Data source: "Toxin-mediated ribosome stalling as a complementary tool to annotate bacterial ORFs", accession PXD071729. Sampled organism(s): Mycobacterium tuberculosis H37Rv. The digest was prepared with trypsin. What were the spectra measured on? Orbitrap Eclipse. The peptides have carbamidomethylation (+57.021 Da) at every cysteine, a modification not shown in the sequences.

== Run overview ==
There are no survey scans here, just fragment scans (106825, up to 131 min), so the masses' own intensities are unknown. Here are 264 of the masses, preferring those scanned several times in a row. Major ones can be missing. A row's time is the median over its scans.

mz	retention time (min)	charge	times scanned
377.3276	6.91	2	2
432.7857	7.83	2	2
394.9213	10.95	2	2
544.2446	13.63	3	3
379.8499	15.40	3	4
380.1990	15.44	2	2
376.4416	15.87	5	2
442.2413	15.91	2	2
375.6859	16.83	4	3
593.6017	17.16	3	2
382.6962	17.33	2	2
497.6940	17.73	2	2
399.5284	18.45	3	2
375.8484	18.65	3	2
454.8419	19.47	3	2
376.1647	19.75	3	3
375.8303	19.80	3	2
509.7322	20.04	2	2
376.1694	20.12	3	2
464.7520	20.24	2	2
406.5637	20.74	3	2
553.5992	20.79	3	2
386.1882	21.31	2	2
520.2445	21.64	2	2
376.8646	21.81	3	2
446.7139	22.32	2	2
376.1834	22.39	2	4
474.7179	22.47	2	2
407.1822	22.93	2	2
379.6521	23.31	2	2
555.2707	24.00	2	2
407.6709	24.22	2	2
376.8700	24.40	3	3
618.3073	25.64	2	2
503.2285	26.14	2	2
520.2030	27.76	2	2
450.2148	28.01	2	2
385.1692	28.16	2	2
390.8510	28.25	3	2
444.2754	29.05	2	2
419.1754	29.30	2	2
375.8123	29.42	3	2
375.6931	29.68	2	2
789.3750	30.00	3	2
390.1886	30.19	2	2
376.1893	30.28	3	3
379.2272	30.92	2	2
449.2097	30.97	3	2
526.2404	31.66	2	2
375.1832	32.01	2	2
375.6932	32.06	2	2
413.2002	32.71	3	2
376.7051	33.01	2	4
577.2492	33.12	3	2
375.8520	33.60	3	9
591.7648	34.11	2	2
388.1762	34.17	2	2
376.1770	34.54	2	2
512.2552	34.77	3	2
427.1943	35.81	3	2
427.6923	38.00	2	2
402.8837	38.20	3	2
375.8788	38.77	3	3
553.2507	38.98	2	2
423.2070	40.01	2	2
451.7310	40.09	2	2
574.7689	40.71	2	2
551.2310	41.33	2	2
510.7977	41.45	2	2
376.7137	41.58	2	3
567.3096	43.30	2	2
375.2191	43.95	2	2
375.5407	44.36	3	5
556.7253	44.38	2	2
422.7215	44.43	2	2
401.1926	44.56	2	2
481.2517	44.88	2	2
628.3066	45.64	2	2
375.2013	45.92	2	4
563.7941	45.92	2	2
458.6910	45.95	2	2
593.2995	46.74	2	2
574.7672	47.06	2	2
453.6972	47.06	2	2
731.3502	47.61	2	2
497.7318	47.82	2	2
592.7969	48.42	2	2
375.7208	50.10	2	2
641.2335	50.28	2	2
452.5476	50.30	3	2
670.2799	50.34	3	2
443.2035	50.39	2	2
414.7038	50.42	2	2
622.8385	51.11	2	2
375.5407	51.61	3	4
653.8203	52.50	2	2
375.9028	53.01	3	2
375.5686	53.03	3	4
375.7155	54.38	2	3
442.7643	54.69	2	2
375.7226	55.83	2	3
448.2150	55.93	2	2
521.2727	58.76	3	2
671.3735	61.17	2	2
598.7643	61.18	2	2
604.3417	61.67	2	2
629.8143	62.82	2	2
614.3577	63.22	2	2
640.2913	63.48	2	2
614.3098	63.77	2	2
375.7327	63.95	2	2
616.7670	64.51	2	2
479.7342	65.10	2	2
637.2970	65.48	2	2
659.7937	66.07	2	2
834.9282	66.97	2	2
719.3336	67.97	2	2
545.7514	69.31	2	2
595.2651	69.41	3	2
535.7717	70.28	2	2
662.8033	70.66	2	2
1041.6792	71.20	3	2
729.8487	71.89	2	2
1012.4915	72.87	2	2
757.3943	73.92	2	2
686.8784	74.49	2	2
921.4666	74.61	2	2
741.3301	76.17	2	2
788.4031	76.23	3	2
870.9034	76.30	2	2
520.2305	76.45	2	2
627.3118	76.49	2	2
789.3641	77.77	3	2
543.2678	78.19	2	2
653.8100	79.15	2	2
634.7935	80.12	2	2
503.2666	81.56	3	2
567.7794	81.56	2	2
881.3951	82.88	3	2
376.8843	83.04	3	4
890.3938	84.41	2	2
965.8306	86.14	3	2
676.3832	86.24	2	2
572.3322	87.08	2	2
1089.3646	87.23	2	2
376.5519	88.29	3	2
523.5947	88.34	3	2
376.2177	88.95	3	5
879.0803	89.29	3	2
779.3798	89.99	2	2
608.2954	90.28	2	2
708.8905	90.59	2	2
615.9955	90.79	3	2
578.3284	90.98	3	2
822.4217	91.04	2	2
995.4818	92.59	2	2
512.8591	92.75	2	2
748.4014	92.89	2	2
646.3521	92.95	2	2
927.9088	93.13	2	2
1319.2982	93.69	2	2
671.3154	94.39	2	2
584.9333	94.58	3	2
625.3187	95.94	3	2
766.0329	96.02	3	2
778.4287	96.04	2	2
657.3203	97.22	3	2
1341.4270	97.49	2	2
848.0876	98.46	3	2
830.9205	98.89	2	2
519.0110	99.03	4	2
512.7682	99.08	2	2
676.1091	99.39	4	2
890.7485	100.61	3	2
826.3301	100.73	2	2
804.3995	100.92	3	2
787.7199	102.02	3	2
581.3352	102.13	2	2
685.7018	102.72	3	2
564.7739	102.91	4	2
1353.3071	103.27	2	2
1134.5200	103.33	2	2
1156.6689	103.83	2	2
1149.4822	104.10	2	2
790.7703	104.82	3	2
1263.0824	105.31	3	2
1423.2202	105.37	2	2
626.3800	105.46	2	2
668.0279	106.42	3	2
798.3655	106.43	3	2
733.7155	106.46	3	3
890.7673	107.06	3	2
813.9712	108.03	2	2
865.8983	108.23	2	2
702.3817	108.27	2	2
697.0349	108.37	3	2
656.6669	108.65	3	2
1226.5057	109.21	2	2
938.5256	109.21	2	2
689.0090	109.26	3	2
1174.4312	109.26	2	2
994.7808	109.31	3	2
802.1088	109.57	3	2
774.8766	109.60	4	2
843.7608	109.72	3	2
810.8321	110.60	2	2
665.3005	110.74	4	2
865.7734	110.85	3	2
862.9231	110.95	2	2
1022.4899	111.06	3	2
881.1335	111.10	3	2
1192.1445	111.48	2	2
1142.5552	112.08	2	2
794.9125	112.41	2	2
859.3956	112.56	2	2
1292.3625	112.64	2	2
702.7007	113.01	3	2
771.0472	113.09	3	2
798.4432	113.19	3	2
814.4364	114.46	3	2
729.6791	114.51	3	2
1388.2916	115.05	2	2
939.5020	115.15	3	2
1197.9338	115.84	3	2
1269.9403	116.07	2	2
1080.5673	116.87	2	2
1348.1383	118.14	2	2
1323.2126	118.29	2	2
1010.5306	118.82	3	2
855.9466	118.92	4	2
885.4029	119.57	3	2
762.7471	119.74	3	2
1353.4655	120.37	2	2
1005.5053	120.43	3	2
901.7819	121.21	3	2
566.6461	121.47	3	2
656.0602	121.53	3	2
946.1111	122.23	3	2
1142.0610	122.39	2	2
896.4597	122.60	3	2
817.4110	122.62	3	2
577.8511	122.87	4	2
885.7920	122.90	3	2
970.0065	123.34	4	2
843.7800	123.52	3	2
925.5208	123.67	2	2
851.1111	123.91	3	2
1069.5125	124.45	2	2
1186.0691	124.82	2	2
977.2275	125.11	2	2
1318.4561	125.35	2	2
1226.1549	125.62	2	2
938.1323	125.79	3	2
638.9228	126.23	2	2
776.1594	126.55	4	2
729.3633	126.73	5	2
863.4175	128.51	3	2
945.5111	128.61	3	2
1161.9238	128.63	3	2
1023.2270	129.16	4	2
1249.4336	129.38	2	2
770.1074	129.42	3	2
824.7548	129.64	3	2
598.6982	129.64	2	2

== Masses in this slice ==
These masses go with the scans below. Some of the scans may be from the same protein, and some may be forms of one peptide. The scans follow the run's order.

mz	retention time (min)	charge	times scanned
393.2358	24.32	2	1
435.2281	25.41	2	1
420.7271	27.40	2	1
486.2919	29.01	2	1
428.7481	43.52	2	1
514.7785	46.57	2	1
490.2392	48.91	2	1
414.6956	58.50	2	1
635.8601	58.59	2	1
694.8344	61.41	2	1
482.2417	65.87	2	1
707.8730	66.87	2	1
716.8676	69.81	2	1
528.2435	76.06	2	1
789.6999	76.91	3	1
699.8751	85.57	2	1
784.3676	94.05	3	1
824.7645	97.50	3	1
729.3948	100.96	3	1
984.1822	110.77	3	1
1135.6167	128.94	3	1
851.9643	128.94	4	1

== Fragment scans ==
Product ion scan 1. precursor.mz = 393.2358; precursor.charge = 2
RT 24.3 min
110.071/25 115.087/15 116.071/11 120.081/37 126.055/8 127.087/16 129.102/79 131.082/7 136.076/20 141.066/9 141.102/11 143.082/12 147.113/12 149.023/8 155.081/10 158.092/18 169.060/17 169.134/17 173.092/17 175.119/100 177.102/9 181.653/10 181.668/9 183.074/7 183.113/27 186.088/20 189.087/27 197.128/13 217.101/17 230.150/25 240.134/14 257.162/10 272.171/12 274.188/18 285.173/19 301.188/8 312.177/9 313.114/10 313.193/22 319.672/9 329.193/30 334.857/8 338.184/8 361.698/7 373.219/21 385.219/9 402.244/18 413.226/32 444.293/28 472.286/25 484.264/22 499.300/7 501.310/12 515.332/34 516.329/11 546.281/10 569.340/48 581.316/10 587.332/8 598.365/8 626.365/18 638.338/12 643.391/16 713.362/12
Labelled peaks: none made
Putative IDs: no peptide assigned

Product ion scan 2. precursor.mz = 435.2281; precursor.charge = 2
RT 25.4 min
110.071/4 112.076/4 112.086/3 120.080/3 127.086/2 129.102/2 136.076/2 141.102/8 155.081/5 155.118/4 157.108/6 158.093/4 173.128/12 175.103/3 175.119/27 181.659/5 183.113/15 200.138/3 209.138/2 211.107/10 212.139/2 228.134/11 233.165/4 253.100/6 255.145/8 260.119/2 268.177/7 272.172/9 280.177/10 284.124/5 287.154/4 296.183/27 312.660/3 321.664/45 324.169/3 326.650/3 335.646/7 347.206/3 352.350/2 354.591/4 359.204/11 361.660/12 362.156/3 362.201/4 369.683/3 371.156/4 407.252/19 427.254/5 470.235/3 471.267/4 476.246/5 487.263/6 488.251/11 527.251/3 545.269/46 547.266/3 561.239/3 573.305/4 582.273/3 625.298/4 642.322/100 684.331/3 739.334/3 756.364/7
Labelled peaks:
immonium R-NH3: 112.086
internal-PG-CO: 127.086
internal-PG: 155.081
y1-H2O: 157.108
y1-NH3: 158.093
y1: 175.119
a2: 200.138
b2-NH3: 211.107
b2: 228.134
y2-NH3: 255.145
y2: 272.172
internal-PGE: 284.124
y6-H2O++: 312.660
y6++: 321.664
y3: 359.204
y7-H2O++: 369.683
internal-PGES: 371.156
y4-H2O: 470.235
y4: 488.251
y5: 545.269
y6-NH3: 625.298
y6: 642.322
y7-NH3: 739.334
y7: 756.364
Putative IDs: {"INPGESPR": "very strong, 99%"}
Protein: Probable conserved membrane protein (Rv3888c, O05456)

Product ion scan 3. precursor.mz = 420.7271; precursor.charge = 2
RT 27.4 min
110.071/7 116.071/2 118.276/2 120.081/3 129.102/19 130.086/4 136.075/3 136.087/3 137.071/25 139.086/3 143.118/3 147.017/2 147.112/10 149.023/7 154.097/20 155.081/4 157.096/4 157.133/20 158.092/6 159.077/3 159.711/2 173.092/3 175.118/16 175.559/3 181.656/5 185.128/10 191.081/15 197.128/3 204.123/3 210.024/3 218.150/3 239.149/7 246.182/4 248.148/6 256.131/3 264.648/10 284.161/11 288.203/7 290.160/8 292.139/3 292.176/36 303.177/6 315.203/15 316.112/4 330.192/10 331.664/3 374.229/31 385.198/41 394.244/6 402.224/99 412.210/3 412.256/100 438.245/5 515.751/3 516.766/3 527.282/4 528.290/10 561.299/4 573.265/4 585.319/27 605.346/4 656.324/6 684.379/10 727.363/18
Labelled peaks:
y1-H2O: 129.102
y1-NH3: 130.086
y1: 147.112
a2: 157.133
b2: 185.128
y2: 218.150
y3: 315.203
internal-AED: 316.112
y4-H2O: 394.244
parent-NH3++: 412.210
y4: 412.256
y5: 527.282
y6: 656.324
y7: 727.363
Putative IDs: {"LAEDPPAK": "very strong, 99%"}
Protein: Malonyl CoA-acyl carrier protein transacylase (fabD, P9WNG5)

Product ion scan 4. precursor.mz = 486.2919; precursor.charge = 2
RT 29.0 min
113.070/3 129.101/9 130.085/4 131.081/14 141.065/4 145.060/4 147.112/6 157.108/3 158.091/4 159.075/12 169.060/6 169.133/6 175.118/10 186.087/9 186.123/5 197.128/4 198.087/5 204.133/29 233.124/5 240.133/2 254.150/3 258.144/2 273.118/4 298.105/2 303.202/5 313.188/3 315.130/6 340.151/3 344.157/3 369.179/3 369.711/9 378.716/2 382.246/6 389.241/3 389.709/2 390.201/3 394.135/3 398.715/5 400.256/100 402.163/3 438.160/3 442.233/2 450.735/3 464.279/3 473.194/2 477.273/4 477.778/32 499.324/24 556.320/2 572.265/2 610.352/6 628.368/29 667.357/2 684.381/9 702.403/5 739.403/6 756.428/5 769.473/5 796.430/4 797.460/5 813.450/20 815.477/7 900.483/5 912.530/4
Labelled peaks:
y1-H2O: 157.108
y1-NH3: 158.091
y1: 175.118
parent-NH3++: 477.778
b5: 556.320
b6-NH3: 667.357
b6: 684.381
y6: 702.403
a7: 769.473
b7: 797.460
y7: 815.477
Putative IDs: {"RLQTGQLR": "very strong, 99%"}
Protein: 2-oxoadipate dioxygenase/decarboxylase (Rv3292, P9WL01)
Likely also present: ASGQEVPVGK/2 at m/z 486.26, with y1 147.112, b2 159.075, y2 204.133, y3 303.202, b4 344.157, y4 400.256, y5 499.324, b6 572.265, y6 628.368, y7 756.428, y8 813.450, y9 900.483

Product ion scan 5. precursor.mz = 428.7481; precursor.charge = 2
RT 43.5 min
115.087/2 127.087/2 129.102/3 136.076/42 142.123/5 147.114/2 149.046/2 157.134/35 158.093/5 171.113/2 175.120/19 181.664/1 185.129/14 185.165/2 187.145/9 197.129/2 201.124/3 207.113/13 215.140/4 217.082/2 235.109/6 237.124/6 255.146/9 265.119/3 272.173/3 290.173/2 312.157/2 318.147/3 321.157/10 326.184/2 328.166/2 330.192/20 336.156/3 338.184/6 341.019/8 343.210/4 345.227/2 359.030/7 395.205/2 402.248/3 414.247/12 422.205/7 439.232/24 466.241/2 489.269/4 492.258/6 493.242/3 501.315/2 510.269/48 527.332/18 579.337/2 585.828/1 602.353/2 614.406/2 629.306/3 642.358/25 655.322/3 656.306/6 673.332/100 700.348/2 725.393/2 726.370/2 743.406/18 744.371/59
Labelled peaks:
y1-NH3: 158.093
y1: 175.120
a2: 187.145
b2-H2O: 197.129
b2: 215.140
y2-NH3: 255.146
y2: 272.173
b3-H2O: 312.157
y3-NH3: 326.184
y3: 343.210
y4: 414.247
y5: 527.332
y6: 642.358
y7-H2O: 725.393
y7: 743.406
Putative IDs: {"ITDLAAPR": "very strong, 99%"}
Protein: Probable conserved membrane protein (Rv3888c, O05456)
Likely also present: LAYATYR/2 at m/z 429.23, with b2 185.129, y2 338.184, y3 439.232, y4 510.269, y5 673.332, y6 744.371

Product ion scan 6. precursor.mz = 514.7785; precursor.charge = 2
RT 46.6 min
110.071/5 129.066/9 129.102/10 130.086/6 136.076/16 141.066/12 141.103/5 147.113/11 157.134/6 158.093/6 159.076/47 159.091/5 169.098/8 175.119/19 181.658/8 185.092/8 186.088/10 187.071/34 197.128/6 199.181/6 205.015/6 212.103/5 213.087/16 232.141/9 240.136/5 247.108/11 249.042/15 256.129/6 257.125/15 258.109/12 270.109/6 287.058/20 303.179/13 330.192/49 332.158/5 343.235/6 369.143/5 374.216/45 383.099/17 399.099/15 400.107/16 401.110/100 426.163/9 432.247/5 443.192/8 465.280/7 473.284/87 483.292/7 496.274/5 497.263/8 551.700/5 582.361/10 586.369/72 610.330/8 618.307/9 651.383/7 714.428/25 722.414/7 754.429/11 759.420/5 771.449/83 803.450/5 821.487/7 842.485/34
Labelled peaks:
internal-AG: 129.066
y1-NH3: 158.093
a2: 159.076
y1: 175.119
internal-GQ: 186.088
b2: 187.071
y2: 232.141
internal-AGQ: 257.125
b3: 258.109
y3: 303.179
y4: 374.216
b5-NH3: 426.163
b5: 443.192
y5: 473.284
y6: 586.369
y7: 714.428
y8-NH3: 754.429
y8: 771.449
y9: 842.485
Putative IDs: {"N[+0.9840]AAGQIVAAGR": "very strong, 98%"}
Protein: Malonyl CoA-acyl carrier protein transacylase (fabD, P9WNG5)

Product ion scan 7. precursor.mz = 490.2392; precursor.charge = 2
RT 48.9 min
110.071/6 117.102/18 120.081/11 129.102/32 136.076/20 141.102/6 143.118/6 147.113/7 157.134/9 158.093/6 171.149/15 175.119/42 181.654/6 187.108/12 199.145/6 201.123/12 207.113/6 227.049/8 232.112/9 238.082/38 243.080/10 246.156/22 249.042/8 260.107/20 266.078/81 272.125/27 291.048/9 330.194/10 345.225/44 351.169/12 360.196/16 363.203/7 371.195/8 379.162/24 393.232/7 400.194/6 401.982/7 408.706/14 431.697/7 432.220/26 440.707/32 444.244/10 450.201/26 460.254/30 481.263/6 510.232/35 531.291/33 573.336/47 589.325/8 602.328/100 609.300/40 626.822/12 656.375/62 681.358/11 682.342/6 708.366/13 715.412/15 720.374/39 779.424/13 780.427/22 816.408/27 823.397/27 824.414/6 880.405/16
Labelled peaks:
y1-NH3: 158.093
y1: 175.119
a2: 232.112
b2: 260.107
y3: 345.225
y7-CH4SO++: 408.706
y7-H2O++: 431.697
y7++: 440.707
y4: 460.254
y5: 573.336
y6-CH4SO: 656.375
y6: 720.374
y7-CH4SO: 816.408
y7: 880.405
Putative IDs: {"VCM[+15.9949]IDGLR": "very strong, 99%"}
Protein: cAMP/cGMP dual specificity phosphodiesterase Rv0805 (Rv0805, P9WP65)

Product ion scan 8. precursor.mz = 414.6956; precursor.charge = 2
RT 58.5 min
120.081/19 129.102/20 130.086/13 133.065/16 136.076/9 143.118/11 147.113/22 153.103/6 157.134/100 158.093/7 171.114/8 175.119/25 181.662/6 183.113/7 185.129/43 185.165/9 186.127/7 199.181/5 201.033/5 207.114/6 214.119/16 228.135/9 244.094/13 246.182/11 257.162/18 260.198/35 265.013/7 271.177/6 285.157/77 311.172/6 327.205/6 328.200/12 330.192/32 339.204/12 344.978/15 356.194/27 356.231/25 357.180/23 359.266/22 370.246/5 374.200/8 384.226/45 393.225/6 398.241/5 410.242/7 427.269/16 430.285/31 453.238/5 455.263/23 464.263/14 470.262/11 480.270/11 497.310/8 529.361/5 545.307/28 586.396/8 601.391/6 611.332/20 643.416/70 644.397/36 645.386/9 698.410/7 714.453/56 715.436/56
Labelled peaks:
immonium F: 120.081
y1-NH3: 158.093
y1: 175.119
y3: 393.225
y4: 464.263
y5: 611.332
Putative IDs: {"GCFAAFR": "strong, 90%"}
Protein: (7aS)-7a-methyl-1,5-dioxo-2,3,5,6,7,7a-hexahydro-1H-indene-carboxyl-CoA hydrolase (echA20, I6Y3U6)
Likely also present: LAGGVAVIK/2 at m/z 414.27, with y1 147.113, b2 185.129, y2 260.198, y3 359.266, b5 398.241, y6 586.396, y7 643.416, y8 714.453

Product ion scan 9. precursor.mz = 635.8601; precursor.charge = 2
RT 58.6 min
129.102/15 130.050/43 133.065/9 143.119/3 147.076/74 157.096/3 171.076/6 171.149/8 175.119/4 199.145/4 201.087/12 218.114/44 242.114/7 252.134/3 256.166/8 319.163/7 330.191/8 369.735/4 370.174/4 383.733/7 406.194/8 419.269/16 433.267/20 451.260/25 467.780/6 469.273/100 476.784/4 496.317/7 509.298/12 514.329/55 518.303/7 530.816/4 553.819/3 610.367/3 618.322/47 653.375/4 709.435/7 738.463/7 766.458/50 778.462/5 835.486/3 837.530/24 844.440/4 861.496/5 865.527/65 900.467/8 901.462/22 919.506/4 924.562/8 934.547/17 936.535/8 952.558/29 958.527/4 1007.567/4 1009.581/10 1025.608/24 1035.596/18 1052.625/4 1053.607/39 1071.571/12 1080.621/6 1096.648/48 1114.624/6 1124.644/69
Labelled peaks:
a2: 129.102
y1-NH3: 130.050
y1: 147.076
b2: 157.096
y2-NH3: 201.087
y2: 218.114
internal-VGV: 256.166
y3: 319.163
b8++: 383.733
y4: 406.194
b9++: 433.267
b10-H2O++: 467.780
b10++: 476.784
b11-H2O++: 518.303
b12-H2O++: 553.819
b7: 653.375
a8: 738.463
b8: 766.458
a9: 837.530
b9: 865.527
a10: 924.562
b10-H2O: 934.547
b10: 952.558
y9: 958.527
a11: 1025.608
b11-H2O: 1035.596
b11: 1053.607
a12: 1096.648
y11: 1114.624
b12: 1124.644
Putative IDs: {"GVGVRPSLVSTAQ": "very strong, 99%"}
Protein: Uncharacterized protein Rv2386A/RVBD_2386A (Rv2386A, I6YD99)

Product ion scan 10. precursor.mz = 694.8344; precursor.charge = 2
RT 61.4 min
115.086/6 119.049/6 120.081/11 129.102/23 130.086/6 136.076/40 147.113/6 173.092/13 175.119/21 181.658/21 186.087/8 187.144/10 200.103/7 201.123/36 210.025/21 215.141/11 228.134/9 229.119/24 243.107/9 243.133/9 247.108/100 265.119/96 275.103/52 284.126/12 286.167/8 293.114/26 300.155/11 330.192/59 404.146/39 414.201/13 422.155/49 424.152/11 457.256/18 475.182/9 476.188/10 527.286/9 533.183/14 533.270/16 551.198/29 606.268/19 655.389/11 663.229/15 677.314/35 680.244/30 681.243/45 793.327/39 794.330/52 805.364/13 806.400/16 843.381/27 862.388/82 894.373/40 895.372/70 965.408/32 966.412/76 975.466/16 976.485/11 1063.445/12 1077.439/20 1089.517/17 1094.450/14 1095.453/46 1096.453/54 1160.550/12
Labelled peaks:
y1: 175.119
a2: 201.123
b2: 229.119
b3: 300.155
b4: 414.201
b5: 527.286
y5: 606.268
y6: 677.314
y7: 805.364
y8: 862.388
y9: 975.466
y10: 1089.517
y11: 1160.550
Putative IDs: {"DIANLGQAAEACR": "very strong, 99%"}
Protein: Probable transcriptional repressor protein (Rv1049, I6Y5H3)

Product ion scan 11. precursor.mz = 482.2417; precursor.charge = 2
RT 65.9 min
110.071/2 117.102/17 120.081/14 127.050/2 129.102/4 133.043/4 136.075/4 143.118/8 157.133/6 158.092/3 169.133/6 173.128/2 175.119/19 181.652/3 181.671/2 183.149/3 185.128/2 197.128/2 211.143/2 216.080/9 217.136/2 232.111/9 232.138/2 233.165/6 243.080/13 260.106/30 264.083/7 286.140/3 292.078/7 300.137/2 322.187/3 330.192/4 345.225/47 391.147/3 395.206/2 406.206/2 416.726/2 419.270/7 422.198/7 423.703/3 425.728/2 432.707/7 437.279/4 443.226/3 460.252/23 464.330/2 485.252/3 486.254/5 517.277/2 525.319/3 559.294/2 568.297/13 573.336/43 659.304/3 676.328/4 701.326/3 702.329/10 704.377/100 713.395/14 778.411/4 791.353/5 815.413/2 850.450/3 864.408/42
Against scan 7, this peptide measures about 16.00 Da lighter. Shared peaks include that scan's b2, y1, y3, y4 and y5. Shifted by that mass, divided by the ion's charge: that scan's y6 to 704.377, y7 to 864.408, y7++ to 432.707.
Labelled peaks:
immonium C(cam): 133.043
y1-NH3: 158.092
y1: 175.119
a2: 232.111
b2: 260.106
internal-CM-CO: 264.083
internal-IDG: 286.140
internal-CM: 292.078
y3: 345.225
b3: 391.147
y7-H2O++: 423.703
y7++: 432.707
y4-NH3: 443.226
y4: 460.252
y5: 573.336
y6: 704.377
y7: 864.408
Putative IDs: {"VCMIDGLR": "very strong, 99%"}
Protein: cAMP/cGMP dual specificity phosphodiesterase Rv0805 (Rv0805, P9WP65)

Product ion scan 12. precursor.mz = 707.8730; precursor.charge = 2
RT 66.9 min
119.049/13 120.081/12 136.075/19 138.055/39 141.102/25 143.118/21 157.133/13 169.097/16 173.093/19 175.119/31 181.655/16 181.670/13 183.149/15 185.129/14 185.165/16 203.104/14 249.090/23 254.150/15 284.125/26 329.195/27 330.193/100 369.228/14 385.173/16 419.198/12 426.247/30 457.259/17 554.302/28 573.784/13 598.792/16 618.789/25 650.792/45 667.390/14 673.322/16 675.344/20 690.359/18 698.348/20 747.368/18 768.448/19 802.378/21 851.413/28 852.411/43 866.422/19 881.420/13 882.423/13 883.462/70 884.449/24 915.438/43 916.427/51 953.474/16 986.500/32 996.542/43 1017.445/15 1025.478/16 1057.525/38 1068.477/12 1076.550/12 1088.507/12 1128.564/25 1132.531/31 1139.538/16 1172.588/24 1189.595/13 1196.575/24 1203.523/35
Labelled peaks:
a2: 143.118
y1: 175.119
b3-H2O: 254.150
y3: 369.228
b4: 419.198
y4: 426.247
y5: 554.302
y6: 667.390
y7: 768.448
y8-NH3: 866.422
y8: 883.462
y9: 996.542
Putative IDs: {"GITM[+15.9949]IDTIQGPPR": "very strong, 99%"}
Protein: 2-oxoadipate dioxygenase/decarboxylase (Rv3292, P9WL01)

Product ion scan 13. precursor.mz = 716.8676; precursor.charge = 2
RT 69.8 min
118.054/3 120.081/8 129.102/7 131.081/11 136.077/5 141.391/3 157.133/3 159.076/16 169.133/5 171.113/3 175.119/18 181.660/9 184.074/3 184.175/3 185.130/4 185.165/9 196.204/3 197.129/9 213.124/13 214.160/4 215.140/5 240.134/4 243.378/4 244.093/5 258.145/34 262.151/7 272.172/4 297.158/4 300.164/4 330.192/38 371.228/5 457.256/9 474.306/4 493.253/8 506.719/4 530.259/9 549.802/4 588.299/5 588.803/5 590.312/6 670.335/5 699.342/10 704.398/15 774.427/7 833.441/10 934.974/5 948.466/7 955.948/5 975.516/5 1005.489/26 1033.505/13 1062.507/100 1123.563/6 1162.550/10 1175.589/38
Labelled peaks:
a2: 131.081
b2: 159.076
internal-AV: 171.113
y1: 175.119
b3-H2O: 240.134
b3: 258.145
y2: 262.151
b4: 371.228
y4: 474.306
y11++: 588.299
y11++ isotope: 588.803
y6: 704.398
y7: 833.441
y8: 948.466
y9: 1005.489
y10: 1062.507
y11: 1175.589
Putative IDs: {"SAVLGGDETEVLSR": "very strong, 99%"}
Protein: Malonyl CoA-acyl carrier protein transacylase (fabD, P9WNG5)

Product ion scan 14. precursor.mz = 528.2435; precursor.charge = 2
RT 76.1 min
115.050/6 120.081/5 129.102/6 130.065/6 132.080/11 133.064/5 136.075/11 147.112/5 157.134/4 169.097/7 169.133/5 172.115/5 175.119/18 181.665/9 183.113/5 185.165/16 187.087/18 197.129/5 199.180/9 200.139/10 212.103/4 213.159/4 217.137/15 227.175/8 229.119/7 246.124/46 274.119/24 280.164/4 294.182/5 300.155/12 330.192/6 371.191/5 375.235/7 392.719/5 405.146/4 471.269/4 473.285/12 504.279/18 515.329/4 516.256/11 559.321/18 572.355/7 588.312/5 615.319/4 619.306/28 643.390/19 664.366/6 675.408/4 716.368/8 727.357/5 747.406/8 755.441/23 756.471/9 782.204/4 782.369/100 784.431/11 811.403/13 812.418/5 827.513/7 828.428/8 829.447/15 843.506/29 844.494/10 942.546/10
Labelled peaks:
immonium Y: 136.075
y1: 175.119
a2: 246.124
b2: 274.119
y3: 375.235
y4: 504.279
y5: 619.306
y6: 782.369
Putative IDs: {"SWYDELSR": "very strong, 99%"}
Protein: 2-oxoadipate dioxygenase/decarboxylase (Rv3292, P9WL01)
Likely also present: IDALAVGLQR/2 at m/z 528.31, with b2 229.119, b3 300.155, y4 473.285, y5 572.355, y6 643.390, y7 756.471, y8 827.513

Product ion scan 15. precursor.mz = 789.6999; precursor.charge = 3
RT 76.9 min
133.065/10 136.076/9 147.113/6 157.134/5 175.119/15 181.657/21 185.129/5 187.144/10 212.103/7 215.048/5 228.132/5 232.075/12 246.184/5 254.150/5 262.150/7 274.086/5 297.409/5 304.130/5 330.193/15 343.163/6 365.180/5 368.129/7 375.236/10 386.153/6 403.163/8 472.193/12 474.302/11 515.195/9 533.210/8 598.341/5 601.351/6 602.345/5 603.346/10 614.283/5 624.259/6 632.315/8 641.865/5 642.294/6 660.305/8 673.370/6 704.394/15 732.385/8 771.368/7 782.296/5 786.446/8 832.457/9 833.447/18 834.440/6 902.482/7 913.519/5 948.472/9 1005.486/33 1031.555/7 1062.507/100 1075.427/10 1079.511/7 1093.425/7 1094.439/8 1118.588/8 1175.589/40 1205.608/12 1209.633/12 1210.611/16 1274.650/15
Compared with scan 13, this peptide measures about 934.36 Da heavier. Shared peaks include that scan's y2, y4, y6, y7, y8, y9, y10 and y11. Shifted by that mass: scan 13's b2 to 1093.425 (b11 here).
Labelled peaks:
y1: 175.119
internal-LGG: 228.132
b2: 232.075
y2: 262.150
internal-LGGD: 343.163
y3: 375.236
b4-H2O: 386.153
internal-PTGM[+15.9949]: 403.163
y4: 474.302
b5-H2O: 515.195
b5: 533.210
y5: 603.346
y6: 704.394
y7: 833.447
y8: 948.472
y9: 1005.486
y10: 1062.507
b11-H2O: 1075.427
b11: 1093.425
y11: 1175.589
y12: 1274.650
Putative IDs: {"ACATEPTGM[+15.9949]SAVLGGDETEVLSR": "very strong, 99%"}
Protein: Malonyl CoA-acyl carrier protein transacylase (fabD, P9WNG5)

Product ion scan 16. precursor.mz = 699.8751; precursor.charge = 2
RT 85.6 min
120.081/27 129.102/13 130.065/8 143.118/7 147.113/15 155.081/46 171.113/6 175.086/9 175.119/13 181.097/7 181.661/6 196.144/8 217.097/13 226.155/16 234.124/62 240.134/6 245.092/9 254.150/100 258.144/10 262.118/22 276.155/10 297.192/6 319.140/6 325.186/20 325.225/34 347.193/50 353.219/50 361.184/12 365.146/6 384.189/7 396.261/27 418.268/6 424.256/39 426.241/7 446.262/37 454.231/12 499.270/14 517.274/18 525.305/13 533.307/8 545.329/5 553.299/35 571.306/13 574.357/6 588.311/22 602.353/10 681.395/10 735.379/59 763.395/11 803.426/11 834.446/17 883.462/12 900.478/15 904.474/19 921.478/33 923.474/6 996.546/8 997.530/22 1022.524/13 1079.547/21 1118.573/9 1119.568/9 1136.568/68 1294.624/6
Compared with scan 12, the neutral mass is about 16.00 Da lighter. Shared peaks include scan 12's y1, y4, y8 and y9.
Labelled peaks:
a2: 143.118
b2: 171.113
y1: 175.119
b3-H2O: 254.150
y4: 426.241
y8: 883.462
y9: 996.546
Putative IDs: {"GITMIDTIQGPPR": "strong, 90%"}
Protein: 2-oxoadipate dioxygenase/decarboxylase (Rv3292, P9WL01)
Likely also present: SGGSIVSVVAENPPAGGAESAIK/3 at m/z 699.70, with y1 147.113, y4 418.268, y9 803.426, y10 900.478, y11 997.530

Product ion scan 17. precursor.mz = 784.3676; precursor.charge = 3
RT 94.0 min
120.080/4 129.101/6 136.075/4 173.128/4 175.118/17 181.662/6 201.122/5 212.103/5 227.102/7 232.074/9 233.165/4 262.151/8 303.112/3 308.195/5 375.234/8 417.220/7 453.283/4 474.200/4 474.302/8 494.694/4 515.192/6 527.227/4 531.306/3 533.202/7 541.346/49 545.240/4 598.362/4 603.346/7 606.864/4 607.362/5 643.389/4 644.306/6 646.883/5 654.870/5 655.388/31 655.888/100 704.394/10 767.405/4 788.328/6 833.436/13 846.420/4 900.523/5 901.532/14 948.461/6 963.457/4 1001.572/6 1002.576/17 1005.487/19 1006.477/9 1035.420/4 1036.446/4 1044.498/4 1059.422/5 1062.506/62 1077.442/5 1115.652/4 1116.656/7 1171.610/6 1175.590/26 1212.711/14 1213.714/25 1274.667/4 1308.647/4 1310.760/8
Against scan 15, the neutral mass is about 16.00 Da lighter. The peaks in common include that scan's y5, y6, y7, y8, y9, y10, y11 and y12. Shifted by that mass: scan 15's b11 to 1077.442.
Labelled peaks:
y1: 175.118
b2: 232.074
y2: 262.151
b3: 303.112
y3: 375.234
y7++: 417.220
internal-PTGMS: 474.200
y4: 474.302
b5-H2O: 515.192
b5: 533.202
internal-PTGMSA: 545.240
y5: 603.346
y6: 704.394
b8: 788.328
y7: 833.436
y8: 948.461
y9: 1005.487
y10-H2O: 1044.498
b11-H2O: 1059.422
y10: 1062.506
b11: 1077.442
y11: 1175.590
y12: 1274.667
Putative IDs: {"ACATEPTGMSAVLGGDETEVLSR": "very strong, 99%"}
Protein: Malonyl CoA-acyl carrier protein transacylase (fabD, P9WNG5)

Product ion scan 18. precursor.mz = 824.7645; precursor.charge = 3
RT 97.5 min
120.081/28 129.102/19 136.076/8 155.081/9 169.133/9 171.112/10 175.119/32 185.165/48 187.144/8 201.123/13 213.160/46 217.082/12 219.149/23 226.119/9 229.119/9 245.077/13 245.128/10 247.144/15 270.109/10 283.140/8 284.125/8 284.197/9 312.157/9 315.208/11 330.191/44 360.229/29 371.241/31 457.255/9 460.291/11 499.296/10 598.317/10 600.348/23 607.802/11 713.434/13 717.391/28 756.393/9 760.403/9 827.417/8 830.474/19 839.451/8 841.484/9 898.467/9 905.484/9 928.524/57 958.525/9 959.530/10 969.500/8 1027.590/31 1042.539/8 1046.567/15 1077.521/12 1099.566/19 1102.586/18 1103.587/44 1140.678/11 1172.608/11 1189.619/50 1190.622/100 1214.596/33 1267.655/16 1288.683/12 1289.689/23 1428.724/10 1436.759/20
Labelled peaks:
y1: 175.119
b3-H2O: 283.140
b3-NH3: 284.125
y3: 371.241
y4: 499.296
b6: 598.317
y5: 600.348
y6: 713.434
b8: 756.393
b9: 827.417
y7: 841.484
b10: 898.467
y8: 928.524
b11: 969.500
y9: 1027.590
b21-H2O++: 1042.539
y10: 1140.678
Putative IDs: {"DGKPVTSAAAAM[+15.9949]DTLVSQLTQPVR": "very strong, 99%"}
Protein: Malonyl CoA-acyl carrier protein transacylase (fabD, P9WNG5)
Likely also present: IVFVSGSQLGAELATR/2 at m/z 824.46, with b2 213.160, b3 360.229, y4 460.291, y7 717.391, y8 830.474, y11 1102.586, y12 1189.619, y13 1288.683

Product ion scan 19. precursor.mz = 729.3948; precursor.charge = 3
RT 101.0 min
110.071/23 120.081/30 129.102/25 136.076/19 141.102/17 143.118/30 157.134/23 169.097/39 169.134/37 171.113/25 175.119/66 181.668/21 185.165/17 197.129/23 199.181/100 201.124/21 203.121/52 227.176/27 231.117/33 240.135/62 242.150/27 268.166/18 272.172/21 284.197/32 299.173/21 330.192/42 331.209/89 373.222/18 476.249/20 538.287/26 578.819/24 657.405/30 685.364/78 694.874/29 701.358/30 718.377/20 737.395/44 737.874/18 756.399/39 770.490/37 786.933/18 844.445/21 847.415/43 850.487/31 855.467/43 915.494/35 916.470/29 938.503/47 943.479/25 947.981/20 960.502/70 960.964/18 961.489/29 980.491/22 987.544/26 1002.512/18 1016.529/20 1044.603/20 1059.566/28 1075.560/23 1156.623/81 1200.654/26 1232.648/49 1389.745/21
Labelled peaks:
immonium H: 110.071
b2-H2O: 169.097
y1: 175.119
b3-H2O: 240.135
internal-AVA: 242.150
y2: 272.172
y3: 373.222
y13++: 694.874
y6: 737.395
y15++: 786.933
y16++: 844.445
y7: 850.487
b10: 855.467
y18++: 915.494
y8: 987.544
y11: 1232.648
Putative IDs: {"VSAVAADIAGVGSTHINHLTPR": "very strong, 99%"}
Protein: 2-oxoadipate dioxygenase/decarboxylase (Rv3292, P9WL01)

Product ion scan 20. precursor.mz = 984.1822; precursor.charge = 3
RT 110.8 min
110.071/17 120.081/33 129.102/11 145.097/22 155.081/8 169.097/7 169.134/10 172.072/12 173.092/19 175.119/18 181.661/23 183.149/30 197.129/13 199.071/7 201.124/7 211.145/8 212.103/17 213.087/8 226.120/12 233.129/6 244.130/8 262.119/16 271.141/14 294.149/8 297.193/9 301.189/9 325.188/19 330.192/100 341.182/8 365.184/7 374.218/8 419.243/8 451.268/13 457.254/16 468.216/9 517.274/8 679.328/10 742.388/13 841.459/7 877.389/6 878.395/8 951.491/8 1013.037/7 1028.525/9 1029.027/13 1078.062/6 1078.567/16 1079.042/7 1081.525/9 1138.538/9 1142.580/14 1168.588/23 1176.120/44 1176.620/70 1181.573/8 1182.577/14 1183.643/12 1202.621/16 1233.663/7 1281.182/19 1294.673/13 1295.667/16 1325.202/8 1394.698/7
Labelled peaks:
immonium H: 110.071
immonium F: 120.081
a2: 145.097
b2-H2O: 155.081
b2: 173.092
y1: 175.119
y3: 419.243
b5-H2O: 468.216
y18++: 1028.525
y18++ isotope: 1029.027
y19++: 1078.062
y19++ isotope: 1078.567
y10: 1168.588
y21++: 1176.120
y21++ isotope: 1176.620
y23++: 1281.182
Putative IDs: {"TAESPIPVVSTAFRPIDANELAHNPFR selected as M+1": "strong, 90%"}
Protein: 2-oxoadipate dioxygenase/decarboxylase (Rv3292, P9WL01)

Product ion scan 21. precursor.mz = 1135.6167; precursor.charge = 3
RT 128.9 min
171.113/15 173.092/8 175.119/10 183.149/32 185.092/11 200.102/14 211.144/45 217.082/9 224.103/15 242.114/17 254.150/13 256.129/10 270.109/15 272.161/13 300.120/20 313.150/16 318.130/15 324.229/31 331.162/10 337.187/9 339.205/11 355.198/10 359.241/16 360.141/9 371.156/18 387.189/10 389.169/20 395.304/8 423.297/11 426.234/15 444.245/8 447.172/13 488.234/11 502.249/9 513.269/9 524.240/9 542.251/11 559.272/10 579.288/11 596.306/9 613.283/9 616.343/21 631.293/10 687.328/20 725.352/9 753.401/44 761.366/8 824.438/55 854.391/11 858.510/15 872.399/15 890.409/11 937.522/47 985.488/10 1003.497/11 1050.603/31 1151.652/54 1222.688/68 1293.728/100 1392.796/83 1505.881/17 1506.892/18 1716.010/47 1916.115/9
Labelled peaks:
b2: 171.113
internal-TA: 173.092
y1: 175.119
internal-PL-CO: 183.149
internal-AQ: 200.102
internal-PL: 211.144
internal-TD: 217.082
b3-H2O: 254.150
b3: 272.161
internal-STE-H2O: 300.120
internal-STE: 318.130
internal-PLI: 324.229
internal-GTTA: 331.162
internal-QPL: 339.205
b4-H2O: 355.198
y3: 359.241
internal-TEE: 360.141
internal-DTAV: 387.189
internal-ASTE: 389.169
internal-PLIV: 423.297
b5-H2O: 426.234
b5: 444.245
internal-STEE: 447.172
b6-H2O: 513.269
y5: 616.343
y6: 753.401
b8: 761.366
y7: 824.438
y16++: 858.510
b9-H2O: 872.399
b9: 890.409
y8: 937.522
b10-H2O: 985.488
b10: 1003.497
y9: 1050.603
y10: 1151.652
y11: 1222.688
y12: 1293.728
y13: 1392.796
y14: 1505.881
y14 isotope: 1506.892
y16: 1716.010
Putative IDs: {"LGTTASTEEITDTAVAQPLIVAATLLAHQELAR": "very strong, 99%"}
Protein: Malonyl CoA-acyl carrier protein transacylase (fabD, P9WNG5)

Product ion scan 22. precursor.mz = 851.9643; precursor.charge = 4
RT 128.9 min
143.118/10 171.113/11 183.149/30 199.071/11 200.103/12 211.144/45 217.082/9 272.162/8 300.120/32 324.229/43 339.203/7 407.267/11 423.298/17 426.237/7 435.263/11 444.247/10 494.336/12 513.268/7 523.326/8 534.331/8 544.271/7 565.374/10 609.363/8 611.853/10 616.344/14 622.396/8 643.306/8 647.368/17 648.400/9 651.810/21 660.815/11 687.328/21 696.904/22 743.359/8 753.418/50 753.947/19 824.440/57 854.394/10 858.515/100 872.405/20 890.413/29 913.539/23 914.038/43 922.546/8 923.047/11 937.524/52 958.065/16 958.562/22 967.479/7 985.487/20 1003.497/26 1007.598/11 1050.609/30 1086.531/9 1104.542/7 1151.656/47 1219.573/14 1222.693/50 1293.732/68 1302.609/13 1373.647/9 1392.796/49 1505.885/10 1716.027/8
The same neutral mass as scan 21, in a different charge state and at about the same time. Recurring here: scan 21's y9, y10, y11, y12, y13, y14, y16 and y16++.
Labelled peaks:
a2: 143.118
b2: 171.113
internal-PL-CO: 183.149
internal-TD-H2O: 199.071
internal-AQ: 200.103
internal-PL: 211.144
internal-TD: 217.082
b3: 272.162
internal-PLI: 324.229
internal-QPL: 339.203
internal-PLIV: 423.298
b5-H2O: 426.237
b5: 444.247
internal-PLIVA: 494.336
b6-H2O: 513.268
internal-PLIVAA: 565.374
y11++: 611.853
y5: 616.344
y12++: 647.368
y13++: 696.904
b8-H2O: 743.359
y7: 824.440
y16++: 858.515
b9-H2O: 872.405
b9: 890.413
y17-H2O++: 913.539
y17-NH3++: 914.038
y17++: 922.546
y17++ isotope: 923.047
y8: 937.524
y18++: 958.065
y18++ isotope: 958.562
b10-H2O: 985.487
b10: 1003.497
y19++: 1007.598
y9: 1050.609
b11-H2O: 1086.531
b11: 1104.542
y10: 1151.656
b12: 1219.573
y11: 1222.693
y12: 1293.732
b13-H2O: 1302.609
b14-H2O: 1373.647
y13: 1392.796
y14: 1505.885
y16: 1716.027
Putative IDs: {"LGTTASTEEITDTAVAQPLIVAATLLAHQELAR": "very strong, 99%"}
Protein: Malonyl CoA-acyl carrier protein transacylase (fabD, P9WNG5)

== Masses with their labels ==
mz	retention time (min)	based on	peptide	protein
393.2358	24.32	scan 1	unassigned	-
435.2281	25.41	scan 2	INPGESPR	Probable conserved membrane protein (O05456)
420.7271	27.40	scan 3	LAEDPPAK	fabD
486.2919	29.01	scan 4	RLQTGQLR	Rv3292
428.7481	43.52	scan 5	ITDLAAPR	Probable conserved membrane protein (O05456)
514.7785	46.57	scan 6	N[+0.9840]AAGQIVAAGR	fabD
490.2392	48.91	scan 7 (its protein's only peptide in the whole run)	VCM[+15.9949]IDGLR	Rv0805 (rests on one peptide)
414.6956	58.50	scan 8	GCFAAFR	echA20
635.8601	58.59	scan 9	GVGVRPSLVSTAQ	Rv2386A
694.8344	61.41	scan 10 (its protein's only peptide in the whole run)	DIANLGQAAEACR	Probable transcriptional repressor protein (I6Y5H3) (rests on one peptide)
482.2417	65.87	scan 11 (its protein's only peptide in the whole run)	VCMIDGLR	Rv0805 (rests on one peptide)
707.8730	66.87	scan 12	GITM[+15.9949]IDTIQGPPR	Rv3292
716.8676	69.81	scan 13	SAVLGGDETEVLSR	fabD
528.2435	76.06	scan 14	SWYDELSR	Rv3292
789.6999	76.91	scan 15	ACATEPTGM[+15.9949]SAVLGGDETEVLSR	fabD
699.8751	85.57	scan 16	GITMIDTIQGPPR	Rv3292
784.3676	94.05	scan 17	ACATEPTGMSAVLGGDETEVLSR	fabD
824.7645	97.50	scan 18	DGKPVTSAAAAM[+15.9949]DTLVSQLTQPVR	fabD
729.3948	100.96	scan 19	VSAVAADIAGVGSTHINHLTPR	Rv3292
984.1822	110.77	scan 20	TAESPIPVVSTAFRPIDANELAHNPFR selected as M+1	Rv3292
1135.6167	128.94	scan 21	LGTTASTEEITDTAVAQPLIVAATLLAHQELAR	fabD
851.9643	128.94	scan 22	LGTTASTEEITDTAVAQPLIVAATLLAHQELAR	fabD

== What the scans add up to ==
- Scans 2 and 5: 2 peptides of Probable conserved membrane protein (Rv3888c, O05456). These scans cover residues 37-44 and 64-71 of its 341 residues.
- Scans 3, 6, 13, 15, 17, 18, 21 and 22: 6 peptides of Malonyl CoA-acyl carrier protein transacylase (fabD, P9WNG5). These scans cover residues 44-76, 123-145, 157-167, 174-181 and 226-249 of its 302 residues.
- Scans 4, 12, 14, 16, 19 and 20: 5 peptides of 2-oxoadipate dioxygenase/decarboxylase (Rv3292, P9WL01). These scans cover residues 6-13, 99-125, 200-229 and 244-256 of its 415 residues.